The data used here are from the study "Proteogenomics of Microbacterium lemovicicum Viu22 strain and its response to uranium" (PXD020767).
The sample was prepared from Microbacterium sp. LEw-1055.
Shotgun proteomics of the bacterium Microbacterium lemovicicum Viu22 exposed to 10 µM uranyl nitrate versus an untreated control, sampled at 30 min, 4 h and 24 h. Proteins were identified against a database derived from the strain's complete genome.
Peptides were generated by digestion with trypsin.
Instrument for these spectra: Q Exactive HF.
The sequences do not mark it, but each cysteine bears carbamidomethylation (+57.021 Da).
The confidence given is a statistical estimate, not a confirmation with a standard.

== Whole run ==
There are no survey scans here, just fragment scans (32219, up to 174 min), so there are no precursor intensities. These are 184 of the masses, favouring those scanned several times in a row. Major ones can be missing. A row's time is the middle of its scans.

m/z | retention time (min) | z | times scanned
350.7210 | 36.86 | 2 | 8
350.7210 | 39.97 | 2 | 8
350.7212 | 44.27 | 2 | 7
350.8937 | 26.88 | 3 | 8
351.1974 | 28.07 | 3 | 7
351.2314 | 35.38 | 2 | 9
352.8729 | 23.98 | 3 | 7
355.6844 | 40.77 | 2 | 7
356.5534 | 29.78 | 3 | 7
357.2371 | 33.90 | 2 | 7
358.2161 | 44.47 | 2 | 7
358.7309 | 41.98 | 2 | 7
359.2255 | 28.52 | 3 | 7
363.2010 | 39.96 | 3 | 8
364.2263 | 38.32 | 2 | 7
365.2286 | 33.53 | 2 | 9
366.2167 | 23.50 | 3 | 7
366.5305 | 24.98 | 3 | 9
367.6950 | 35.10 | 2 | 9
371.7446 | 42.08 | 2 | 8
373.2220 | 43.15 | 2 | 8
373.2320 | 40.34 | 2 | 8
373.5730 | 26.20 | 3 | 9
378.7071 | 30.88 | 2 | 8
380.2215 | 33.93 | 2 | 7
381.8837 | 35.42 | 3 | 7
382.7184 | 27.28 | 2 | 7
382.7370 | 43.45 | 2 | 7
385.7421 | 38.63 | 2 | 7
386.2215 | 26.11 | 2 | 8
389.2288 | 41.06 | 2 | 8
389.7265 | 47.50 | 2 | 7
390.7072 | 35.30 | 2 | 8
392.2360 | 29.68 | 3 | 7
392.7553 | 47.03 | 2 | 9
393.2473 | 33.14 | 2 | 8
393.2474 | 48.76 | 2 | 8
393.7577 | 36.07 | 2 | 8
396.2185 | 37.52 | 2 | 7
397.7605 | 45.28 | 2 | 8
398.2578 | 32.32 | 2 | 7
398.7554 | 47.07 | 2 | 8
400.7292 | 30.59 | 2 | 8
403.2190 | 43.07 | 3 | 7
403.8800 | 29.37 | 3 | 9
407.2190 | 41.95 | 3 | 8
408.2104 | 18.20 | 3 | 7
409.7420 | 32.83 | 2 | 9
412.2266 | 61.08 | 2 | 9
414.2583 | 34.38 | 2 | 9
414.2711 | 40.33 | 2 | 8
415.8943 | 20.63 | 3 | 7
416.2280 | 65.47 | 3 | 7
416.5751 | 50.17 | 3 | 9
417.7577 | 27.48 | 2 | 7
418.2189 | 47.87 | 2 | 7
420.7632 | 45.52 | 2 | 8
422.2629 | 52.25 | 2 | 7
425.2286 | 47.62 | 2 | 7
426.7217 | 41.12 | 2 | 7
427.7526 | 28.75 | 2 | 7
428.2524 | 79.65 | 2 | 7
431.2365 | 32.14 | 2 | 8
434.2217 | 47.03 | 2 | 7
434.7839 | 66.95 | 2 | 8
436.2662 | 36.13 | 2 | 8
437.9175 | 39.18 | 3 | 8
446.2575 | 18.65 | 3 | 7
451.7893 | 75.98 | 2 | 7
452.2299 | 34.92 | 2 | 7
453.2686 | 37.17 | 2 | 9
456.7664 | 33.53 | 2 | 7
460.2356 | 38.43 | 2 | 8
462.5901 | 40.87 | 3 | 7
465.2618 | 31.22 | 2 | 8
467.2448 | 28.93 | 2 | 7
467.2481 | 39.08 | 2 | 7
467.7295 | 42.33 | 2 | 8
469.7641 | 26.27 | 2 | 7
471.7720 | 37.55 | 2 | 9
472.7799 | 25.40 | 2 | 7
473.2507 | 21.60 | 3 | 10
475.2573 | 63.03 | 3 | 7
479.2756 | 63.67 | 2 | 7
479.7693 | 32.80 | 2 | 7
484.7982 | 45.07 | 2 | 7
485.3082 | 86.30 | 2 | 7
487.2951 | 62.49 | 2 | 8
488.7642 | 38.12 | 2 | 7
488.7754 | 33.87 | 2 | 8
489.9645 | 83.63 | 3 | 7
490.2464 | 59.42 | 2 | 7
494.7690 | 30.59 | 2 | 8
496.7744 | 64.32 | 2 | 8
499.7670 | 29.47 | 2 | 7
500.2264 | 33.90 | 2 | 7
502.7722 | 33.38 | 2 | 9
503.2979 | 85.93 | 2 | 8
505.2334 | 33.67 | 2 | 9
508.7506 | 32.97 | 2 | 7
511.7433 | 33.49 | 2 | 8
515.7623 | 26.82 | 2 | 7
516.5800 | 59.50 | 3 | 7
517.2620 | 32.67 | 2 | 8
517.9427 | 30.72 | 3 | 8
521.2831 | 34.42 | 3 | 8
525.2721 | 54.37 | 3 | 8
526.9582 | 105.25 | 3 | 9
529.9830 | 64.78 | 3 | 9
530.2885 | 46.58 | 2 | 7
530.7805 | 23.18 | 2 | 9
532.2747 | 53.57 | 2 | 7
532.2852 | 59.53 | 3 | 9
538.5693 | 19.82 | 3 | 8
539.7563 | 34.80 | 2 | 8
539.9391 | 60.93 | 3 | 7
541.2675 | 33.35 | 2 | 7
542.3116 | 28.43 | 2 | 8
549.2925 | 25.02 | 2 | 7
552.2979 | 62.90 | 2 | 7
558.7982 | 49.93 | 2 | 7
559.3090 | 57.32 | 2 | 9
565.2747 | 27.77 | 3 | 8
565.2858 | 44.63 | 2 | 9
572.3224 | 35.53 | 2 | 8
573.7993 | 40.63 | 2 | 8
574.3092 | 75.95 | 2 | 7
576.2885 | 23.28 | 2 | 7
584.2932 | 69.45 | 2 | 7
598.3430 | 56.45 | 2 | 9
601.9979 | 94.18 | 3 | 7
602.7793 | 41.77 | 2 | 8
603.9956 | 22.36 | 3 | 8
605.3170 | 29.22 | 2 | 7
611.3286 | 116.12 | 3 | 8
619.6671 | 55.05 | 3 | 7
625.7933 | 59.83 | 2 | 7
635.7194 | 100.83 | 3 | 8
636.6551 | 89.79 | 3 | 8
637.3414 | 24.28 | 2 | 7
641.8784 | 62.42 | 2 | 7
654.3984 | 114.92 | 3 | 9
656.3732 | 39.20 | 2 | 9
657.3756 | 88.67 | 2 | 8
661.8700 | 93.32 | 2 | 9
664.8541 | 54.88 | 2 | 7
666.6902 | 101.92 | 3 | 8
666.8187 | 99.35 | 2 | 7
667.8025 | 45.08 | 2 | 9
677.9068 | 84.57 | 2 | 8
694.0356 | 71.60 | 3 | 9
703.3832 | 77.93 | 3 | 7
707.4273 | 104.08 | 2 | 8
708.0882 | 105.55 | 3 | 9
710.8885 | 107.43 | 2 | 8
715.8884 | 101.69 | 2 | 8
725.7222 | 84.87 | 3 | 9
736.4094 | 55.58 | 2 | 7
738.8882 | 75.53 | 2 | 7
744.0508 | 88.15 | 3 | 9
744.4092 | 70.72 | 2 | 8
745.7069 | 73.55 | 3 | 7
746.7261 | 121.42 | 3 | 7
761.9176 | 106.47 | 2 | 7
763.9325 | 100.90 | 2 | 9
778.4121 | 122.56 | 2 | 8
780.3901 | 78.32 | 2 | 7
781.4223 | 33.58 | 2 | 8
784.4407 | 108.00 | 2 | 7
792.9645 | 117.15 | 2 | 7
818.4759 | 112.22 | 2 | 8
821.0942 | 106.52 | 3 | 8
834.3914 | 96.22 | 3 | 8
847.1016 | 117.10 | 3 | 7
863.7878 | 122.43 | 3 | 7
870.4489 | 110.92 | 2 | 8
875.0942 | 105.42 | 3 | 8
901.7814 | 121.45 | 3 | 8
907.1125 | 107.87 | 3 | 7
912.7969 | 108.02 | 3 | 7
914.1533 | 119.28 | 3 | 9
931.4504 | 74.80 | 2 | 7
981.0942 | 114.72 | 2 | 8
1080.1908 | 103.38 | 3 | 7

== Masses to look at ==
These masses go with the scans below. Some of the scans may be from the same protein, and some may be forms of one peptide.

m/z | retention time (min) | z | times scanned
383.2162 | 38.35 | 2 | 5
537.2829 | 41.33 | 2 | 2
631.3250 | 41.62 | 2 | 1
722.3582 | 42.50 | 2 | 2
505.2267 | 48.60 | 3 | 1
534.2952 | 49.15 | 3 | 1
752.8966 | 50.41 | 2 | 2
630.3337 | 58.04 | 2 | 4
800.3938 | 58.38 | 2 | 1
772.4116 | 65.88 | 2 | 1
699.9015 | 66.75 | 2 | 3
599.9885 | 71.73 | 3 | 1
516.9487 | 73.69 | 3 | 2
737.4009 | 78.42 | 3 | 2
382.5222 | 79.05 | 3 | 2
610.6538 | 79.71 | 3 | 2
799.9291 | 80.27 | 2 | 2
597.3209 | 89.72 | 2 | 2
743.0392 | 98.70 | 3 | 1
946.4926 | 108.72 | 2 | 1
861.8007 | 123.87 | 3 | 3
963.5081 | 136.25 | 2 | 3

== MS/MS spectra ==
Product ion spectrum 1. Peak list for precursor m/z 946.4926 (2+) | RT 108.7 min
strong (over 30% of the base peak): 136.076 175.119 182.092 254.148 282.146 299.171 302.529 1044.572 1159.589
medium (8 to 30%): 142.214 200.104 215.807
Matched peaks: 175.119 is y(1), 1044.572 is y(10), 1159.589 is y(11), 200.104 is b(2), 299.171 is b(3), 182.092 is b(2)-H2O, 282.146 is b(3)-NH3
ID: QAVTSFVDVVDSAAVLDR 90%

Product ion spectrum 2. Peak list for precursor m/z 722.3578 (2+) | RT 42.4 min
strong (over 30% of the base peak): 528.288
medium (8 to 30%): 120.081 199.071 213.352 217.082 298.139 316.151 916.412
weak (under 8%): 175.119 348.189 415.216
Matched peaks: 175.119 is y(1), 528.288 is y(5), 217.082 is b(2), 316.151 is b(3), 415.216 is b(4), 916.412 is b(9), 199.071 is b(2)-H2O, 298.139 is b(3)-H2O
ID: ESVVISADDPGAQR 90%

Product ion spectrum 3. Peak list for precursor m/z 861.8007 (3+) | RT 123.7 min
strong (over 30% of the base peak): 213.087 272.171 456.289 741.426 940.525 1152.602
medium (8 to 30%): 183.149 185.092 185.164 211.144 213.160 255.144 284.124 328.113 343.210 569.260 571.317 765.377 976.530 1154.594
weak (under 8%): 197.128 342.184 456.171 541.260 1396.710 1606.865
Matched peaks: 272.171 is y(2), 343.210 is y(3), 456.289 is y(4), 571.317 is y(5), 741.426 is y(7), 940.525 is y(9), 1152.602 is y(11), 1396.710 is y(13), 1606.865 is y(15), 213.160 is b(2), 255.144 is y(2)-NH3, 185.164 is a(2), 183.149 is int LP-CO, 185.092 is int PD-CO, 197.128 is int VP, 211.144 is int LP, 213.087 is int PD, 284.124 is int PDA, 328.113 is int PDD, 342.184 is int PLM, 456.171 is int PDDQ, 569.260 is int PDDQL
ID: IVPVPDDQLPLMLPDAQGLDLAPR 90%

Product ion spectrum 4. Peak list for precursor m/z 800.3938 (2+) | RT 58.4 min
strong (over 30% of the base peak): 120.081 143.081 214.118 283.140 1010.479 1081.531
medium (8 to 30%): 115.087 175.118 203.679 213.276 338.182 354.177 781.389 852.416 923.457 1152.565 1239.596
Matched peaks: 175.118 is y(1), 338.182 is y(2), 781.389 is y(6), 852.416 is y(7), 923.457 is y(8), 1081.531 is y(10), 1152.565 is y(11), 1239.596 is y(12), 143.081 is b(2), 214.118 is b(3), 115.087 is a(2), 120.081 is immonium F
ID: AAAFSAASAASVQEYR 99%

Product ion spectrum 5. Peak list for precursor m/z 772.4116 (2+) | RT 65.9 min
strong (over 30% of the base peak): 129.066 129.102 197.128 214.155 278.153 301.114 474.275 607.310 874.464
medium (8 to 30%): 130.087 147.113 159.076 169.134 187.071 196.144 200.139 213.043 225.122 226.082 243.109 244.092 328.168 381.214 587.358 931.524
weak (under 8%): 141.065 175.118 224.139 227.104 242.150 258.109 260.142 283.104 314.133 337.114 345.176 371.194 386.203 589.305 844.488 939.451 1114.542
Matched peaks: 147.113 is y(1), 278.153 is y(2), 474.275 is y(4), 587.358 is y(5), 844.488 is y(8), 931.524 is y(9), 242.150 is b(2), 371.194 is b(3), 129.102 is y(1)-H2O, 130.087 is y(1)-NH3, 260.142 is y(2)-H2O, 224.139 is b(2)-H2O, 225.122 is b(2)-NH3, 939.451 is b(9)-H2O, 214.155 is a(2), 328.168 is int PVM, 345.176 is int SSGI
ID: QIENQSSGIIPVMK 99%
Further peaks fit a co-eluting peptide: GENIQEPGIPESFK (2+, m/z 772.88): 187.071 is b(2), 301.114 is b(3), 381.214 is y(3), 607.310 is y(5), 874.464 is y(8)

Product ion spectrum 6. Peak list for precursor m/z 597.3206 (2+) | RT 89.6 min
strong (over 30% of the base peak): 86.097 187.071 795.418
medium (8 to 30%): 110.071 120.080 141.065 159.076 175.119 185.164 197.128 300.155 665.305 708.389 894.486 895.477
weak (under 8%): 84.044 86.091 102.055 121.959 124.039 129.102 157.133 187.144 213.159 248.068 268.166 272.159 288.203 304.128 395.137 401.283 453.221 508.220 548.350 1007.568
Matched peaks: 175.119 is y(1), 288.203 is y(2), 401.283 is y(3), 548.350 is y(4), 708.389 is y(5), 795.418 is y(6), 894.486 is y(7), 1007.568 is y(8), 187.071 is b(2), 300.155 is b(3), 159.076 is a(2), 272.159 is a(3), 185.164 is int LV-CO, 213.159 is int LV, 248.068 is int SC, 395.137 is int SCF, 508.220 is int SCFL, 84.044 is immonium E-H2O, 86.097 is immonium L/I, 102.055 is immonium E, 120.080 is immonium F
ID: GELVSCFLLR 99%

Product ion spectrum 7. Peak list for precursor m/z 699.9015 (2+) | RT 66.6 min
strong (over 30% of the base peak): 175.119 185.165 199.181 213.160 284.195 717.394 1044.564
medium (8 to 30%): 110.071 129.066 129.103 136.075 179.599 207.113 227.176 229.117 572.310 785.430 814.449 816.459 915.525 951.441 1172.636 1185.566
Matched peaks: 175.119 is y(1), 717.394 is y(7), 816.459 is y(8), 915.525 is y(9), 1044.564 is y(10), 1172.636 is y(12), 227.176 is b(2), 284.195 is b(3), 199.181 is a(2), 129.066 is int GA, 229.117 is int EV
ID: LLGAEVVPVTTGSR 99%

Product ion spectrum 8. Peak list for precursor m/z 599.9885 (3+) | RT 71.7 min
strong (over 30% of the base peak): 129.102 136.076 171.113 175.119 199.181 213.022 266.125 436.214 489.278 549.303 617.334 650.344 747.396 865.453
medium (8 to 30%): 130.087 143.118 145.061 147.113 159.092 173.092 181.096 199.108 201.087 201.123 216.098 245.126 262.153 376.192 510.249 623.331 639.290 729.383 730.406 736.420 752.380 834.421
Matched peaks: 175.119 is y(1), 262.153 is y(2), 436.214 is y(4), 549.303 is y(5), 650.344 is y(6), 747.396 is y(7), 834.421 is y(8), 623.331 is b(6), 736.420 is b(7), 865.453 is b(8), 245.126 is y(2)-NH3, 729.383 is y(7)-H2O, 199.181 is a(2), 143.118 is int LG-CO, 171.113 is int LG, 181.096 is int PT-H2O, 199.108 is int PT, 201.123 is int LS, 266.125 is int GAH
ID: ILGAHMLEVSPTLSSSR 98%

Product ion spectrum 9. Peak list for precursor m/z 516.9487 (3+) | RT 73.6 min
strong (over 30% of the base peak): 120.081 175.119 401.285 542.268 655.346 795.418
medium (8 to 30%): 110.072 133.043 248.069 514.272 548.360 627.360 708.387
Relative to scan 6, this peptide measures about 355.20 Da heavier. The peaks in common include that scan's y(1), y(3), y(4), y(5) and y(6). Moved by the same mass: scan 6's b(2) to 542.268 (b(5) here), b(3) to 655.346 (b(6) here).
Matched peaks: 175.119 is y(1), 401.285 is y(3), 548.360 is y(4), 708.387 is y(5), 795.418 is y(6), 542.268 is b(5), 655.346 is b(6), 514.272 is a(5), 627.360 is a(6), 248.069 is int SC, 120.081 is immonium F, 133.043 is immonium C(cam)
ID: AQRGELVSCFLLR 99%

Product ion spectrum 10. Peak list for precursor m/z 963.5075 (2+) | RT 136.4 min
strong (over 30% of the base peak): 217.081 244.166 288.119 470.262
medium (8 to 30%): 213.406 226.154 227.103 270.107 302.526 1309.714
Matched peaks: 244.166 is y(2), 470.262 is y(4), 217.081 is b(2), 288.119 is b(3), 226.154 is y(2)-H2O, 270.107 is b(3)-H2O, 227.103 is int PE
ID: SEAESLLDTVLNALPEPK 90%

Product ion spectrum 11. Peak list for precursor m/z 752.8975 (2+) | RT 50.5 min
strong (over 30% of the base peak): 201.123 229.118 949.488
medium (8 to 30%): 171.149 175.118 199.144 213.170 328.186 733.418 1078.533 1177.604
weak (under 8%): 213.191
Matched peaks: 175.118 is y(1), 733.418 is y(7), 949.488 is y(9), 1078.533 is y(10), 1177.604 is y(11), 229.118 is b(2), 328.186 is b(3), 201.123 is a(2), 171.149 is int VV-CO, 199.144 is int VV
ID: VEVVETDGTVVTTR 90%

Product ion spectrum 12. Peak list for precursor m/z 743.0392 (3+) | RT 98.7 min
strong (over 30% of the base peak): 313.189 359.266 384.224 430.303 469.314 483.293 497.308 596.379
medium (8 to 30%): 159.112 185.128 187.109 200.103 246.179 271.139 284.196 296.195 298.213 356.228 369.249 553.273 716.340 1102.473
Matched peaks: nothing assigned
ID: unidentified

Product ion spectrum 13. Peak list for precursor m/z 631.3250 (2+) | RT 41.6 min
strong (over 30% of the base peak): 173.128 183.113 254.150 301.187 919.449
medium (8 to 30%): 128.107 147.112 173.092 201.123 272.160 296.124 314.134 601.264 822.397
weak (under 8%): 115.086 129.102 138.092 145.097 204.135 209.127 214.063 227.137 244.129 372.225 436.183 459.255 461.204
Matched peaks: 147.112 is y(1), 204.135 is y(2), 301.187 is y(3), 372.225 is y(4), 459.255 is y(5), 822.397 is y(8), 919.449 is y(9), 201.123 is b(2), 272.160 is b(3), 129.102 is y(1)-H2O, 183.113 is b(2)-H2O, 254.150 is b(3)-H2O, 173.128 is a(2), 145.097 is int TA-CO, 173.092 is int TA, 244.129 is int TAA, 296.124 is int PSE-H2O, 314.134 is int PSE, 461.204 is int PSEF
ID: VTAAPSEFSAPGK 99%

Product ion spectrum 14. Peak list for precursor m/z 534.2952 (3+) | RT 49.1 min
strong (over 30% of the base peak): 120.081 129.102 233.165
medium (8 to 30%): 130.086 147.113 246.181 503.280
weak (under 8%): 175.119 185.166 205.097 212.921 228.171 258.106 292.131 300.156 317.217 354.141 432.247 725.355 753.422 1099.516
Matched peaks: 147.113 is y(1), 246.181 is y(2), 317.217 is y(3), 432.247 is y(4), 503.280 is y(5), 753.422 is y(7), 129.102 is y(1)-H2O, 130.086 is y(1)-NH3, 228.171 is y(2)-H2O, 233.165 is a(2), 205.097 is int FG, 258.106 is int ADA, 292.131 is int FGS, 300.156 is int IAD, 354.141 is int TDH, 120.081 is immonium F
ID: LFGSVKTDHIADAVK 90%

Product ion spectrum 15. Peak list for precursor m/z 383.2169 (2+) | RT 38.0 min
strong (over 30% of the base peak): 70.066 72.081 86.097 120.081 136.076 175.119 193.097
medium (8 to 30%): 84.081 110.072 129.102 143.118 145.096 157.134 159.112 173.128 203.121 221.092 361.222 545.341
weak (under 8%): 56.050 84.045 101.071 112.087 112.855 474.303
Matched peaks: 175.119 is y(1), 361.222 is y(3), 474.303 is y(4), 545.341 is y(5), 221.092 is b(2), 193.097 is a(2), 72.081 is immonium V, 86.097 is immonium L/I, 112.087 is immonium R-NH3, 136.076 is immonium Y
ID: GYALSVR 99%

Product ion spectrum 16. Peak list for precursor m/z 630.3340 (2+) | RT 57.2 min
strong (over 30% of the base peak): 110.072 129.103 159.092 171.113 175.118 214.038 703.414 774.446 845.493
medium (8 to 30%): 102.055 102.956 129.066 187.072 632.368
Matched peaks: 175.118 is y(1), 632.368 is y(6), 703.414 is y(7), 774.446 is y(8), 845.493 is y(9), 171.113 is b(2), 187.072 is int GE, 102.055 is immonium E
ID: LGEDAAASVSALR 99%

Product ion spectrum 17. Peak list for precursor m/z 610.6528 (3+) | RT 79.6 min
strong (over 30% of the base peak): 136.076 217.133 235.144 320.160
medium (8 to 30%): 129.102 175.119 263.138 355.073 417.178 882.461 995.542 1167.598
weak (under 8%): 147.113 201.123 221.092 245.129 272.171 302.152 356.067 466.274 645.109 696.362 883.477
Matched peaks: 175.119 is y(1), 466.274 is y(3), 696.362 is y(5), 882.461 is y(7), 995.542 is y(8), 1167.598 is y(10), 263.138 is b(2), 320.160 is b(3), 245.129 is b(2)-H2O, 302.152 is b(3)-H2O, 235.144 is a(2), 201.123 is int IS, 221.092 is int YG, 417.178 is int PFGD, 136.076 is immonium Y
ID: VYGVPFGDISVTEKYR 99%

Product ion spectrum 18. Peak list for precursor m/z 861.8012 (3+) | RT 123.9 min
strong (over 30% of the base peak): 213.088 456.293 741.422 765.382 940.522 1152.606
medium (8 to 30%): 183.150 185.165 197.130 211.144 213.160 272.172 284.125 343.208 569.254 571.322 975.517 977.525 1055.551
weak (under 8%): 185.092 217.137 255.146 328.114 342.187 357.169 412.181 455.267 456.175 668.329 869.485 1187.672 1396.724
Same precursor as scan 3 and at about the same time. The peaks in common include scan 3's y(2), y(3), y(4), y(5), y(7), y(9), y(11) and y(13).
Matched peaks: 272.172 is y(2), 343.208 is y(3), 456.293 is y(4), 571.322 is y(5), 741.422 is y(7), 869.485 is y(8), 940.522 is y(9), 1055.551 is y(10), 1152.606 is y(11), 1396.724 is y(13), 213.160 is b(2), 977.525 is b(9), 1187.672 is b(11), 255.146 is y(2)-NH3, 185.165 is a(2), 183.150 is int LP-CO, 185.092 is int PD-CO, 197.130 is int VP, 211.144 is int LP, 213.088 is int PD, 284.125 is int PDA, 328.114 is int PDD, 342.187 is int PLM, 412.181 is int PDAQ, 455.267 is int LPLM, 456.175 is int PDDQ, 569.254 is int PDDQL
ID: IVPVPDDQLPLMLPDAQGLDLAPR 99%

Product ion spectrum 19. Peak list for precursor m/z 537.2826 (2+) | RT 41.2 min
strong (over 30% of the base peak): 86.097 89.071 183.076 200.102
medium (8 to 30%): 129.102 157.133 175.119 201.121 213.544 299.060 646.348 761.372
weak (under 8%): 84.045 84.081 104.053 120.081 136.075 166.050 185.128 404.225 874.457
Matched peaks: 175.119 is y(1), 404.225 is y(4), 646.348 is y(6), 761.372 is y(7), 874.457 is y(8), 200.102 is b(2), 183.076 is b(2)-NH3, 84.045 is immonium E-H2O, 86.097 is immonium L/I
ID: AQLDELGATR 99%

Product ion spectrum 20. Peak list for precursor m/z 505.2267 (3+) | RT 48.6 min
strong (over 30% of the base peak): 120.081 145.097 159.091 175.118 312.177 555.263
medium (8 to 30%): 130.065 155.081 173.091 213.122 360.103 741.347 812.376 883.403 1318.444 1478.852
Matched peaks: 175.118 is y(1), 312.177 is y(2), 555.263 is y(5), 741.347 is y(6), 812.376 is y(7), 173.091 is b(2), 155.081 is b(2)-H2O, 145.097 is a(2), 360.103 is int DDE, 159.091 is immonium W
ID: ATDDEVAAWAGDHR 99%

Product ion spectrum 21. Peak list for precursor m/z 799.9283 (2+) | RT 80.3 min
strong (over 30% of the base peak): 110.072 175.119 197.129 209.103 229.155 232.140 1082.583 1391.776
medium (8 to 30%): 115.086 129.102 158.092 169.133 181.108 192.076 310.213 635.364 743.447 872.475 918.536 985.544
Matched peaks: nothing assigned
ID: unknown

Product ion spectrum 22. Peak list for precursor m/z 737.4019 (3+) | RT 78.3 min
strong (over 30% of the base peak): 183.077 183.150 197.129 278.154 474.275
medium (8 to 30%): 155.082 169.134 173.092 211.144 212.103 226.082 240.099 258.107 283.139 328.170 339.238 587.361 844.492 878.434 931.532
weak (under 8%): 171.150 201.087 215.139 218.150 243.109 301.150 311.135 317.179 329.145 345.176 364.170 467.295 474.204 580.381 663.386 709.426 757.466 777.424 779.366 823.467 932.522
Compared with scan 5, the neutral mass is about 666.38 Da heavier. Shared peaks include that scan's y(2), y(4), y(5), y(8) and y(9).
Matched peaks: 278.154 is y(2), 474.275 is y(4), 587.361 is y(5), 757.466 is y(7), 844.492 is y(8), 931.532 is y(9), 201.087 is b(2), 258.107 is b(3), 329.145 is b(4), 932.522 is y(17)-H2O^2+, 183.077 is b(2)-H2O, 240.099 is b(3)-H2O, 311.135 is b(4)-H2O, 777.424 is b(8)-H2O, 173.092 is a(2), 301.150 is a(4), 169.134 is int PV-CO, 183.150 is int PI-CO, 197.129 is int PV, 211.144 is int PI, 243.109 is int NQ, 328.170 is int PVM, 339.238 is int PIK, 345.176 is int SSGI, 467.295 is int PIKQ, 580.381 is int PIKQI, 709.426 is int PIKQIE
ID: EAGAPIKQIENQSSGIIPVMK 90%

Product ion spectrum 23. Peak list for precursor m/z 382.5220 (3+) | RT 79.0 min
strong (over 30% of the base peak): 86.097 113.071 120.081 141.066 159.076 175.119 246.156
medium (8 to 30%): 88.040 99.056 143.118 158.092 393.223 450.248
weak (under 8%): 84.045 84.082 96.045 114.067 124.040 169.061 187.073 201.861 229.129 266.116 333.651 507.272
Matched peaks: nothing assigned
ID: unknown

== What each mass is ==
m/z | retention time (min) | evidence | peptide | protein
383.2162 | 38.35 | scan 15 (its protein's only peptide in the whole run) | GYALSVR | alpha-amylase (A0A147F6W7) (rests on one peptide)
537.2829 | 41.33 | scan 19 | AQLDELGATR | -
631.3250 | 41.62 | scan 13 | VTAAPSEFSAPGK | -
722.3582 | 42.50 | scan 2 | ESVVISADDPGAQR | -
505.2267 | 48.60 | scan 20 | ATDDEVAAWAGDHR | -
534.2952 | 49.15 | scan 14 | LFGSVKTDHIADAVK | -
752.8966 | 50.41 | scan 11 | VEVVETDGTVVTTR | pyk
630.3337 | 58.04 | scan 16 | LGEDAAASVSALR | -
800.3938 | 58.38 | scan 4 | AAAFSAASAASVQEYR | -
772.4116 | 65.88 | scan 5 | QIENQSSGIIPVMK | Ribonucleoside-diphosphate reductase (A0A147ESZ2)
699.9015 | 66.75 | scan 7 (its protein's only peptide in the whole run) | LLGAEVVPVTTGSR | trpB (rests on one peptide)
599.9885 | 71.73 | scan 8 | ILGAHMLEVSPTLSSSR | -
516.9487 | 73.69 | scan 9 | AQRGELVSCFLLR | Ribonucleoside-diphosphate reductase (A0A147ESZ2)
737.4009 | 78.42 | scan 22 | EAGAPIKQIENQSSGIIPVMK | Ribonucleoside-diphosphate reductase (A0A147ESZ2)
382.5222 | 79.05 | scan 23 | unassigned | -
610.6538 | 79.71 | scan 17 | VYGVPFGDISVTEKYR | a variant or close relative of Ribonucleoside-diphosphate reductase (A0A147ESZ2)
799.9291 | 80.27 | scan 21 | unassigned | -
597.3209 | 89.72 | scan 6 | GELVSCFLLR | Ribonucleoside-diphosphate reductase (A0A147ESZ2)
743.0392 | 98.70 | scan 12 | unassigned | -
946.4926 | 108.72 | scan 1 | QAVTSFVDVVDSAAVLDR | -
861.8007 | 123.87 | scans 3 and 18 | IVPVPDDQLPLMLPDAQGLDLAPR | -
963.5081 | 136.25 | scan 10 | SEAESLLDTVLNALPEPK | -

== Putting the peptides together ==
- Scans 5, 6, 9, 17 and 22: 5 peptides of Ribonucleoside-diphosphate reductase (NS220_17100, A0A147ESZ2, Microbacterium testaceum) or of its close relatives.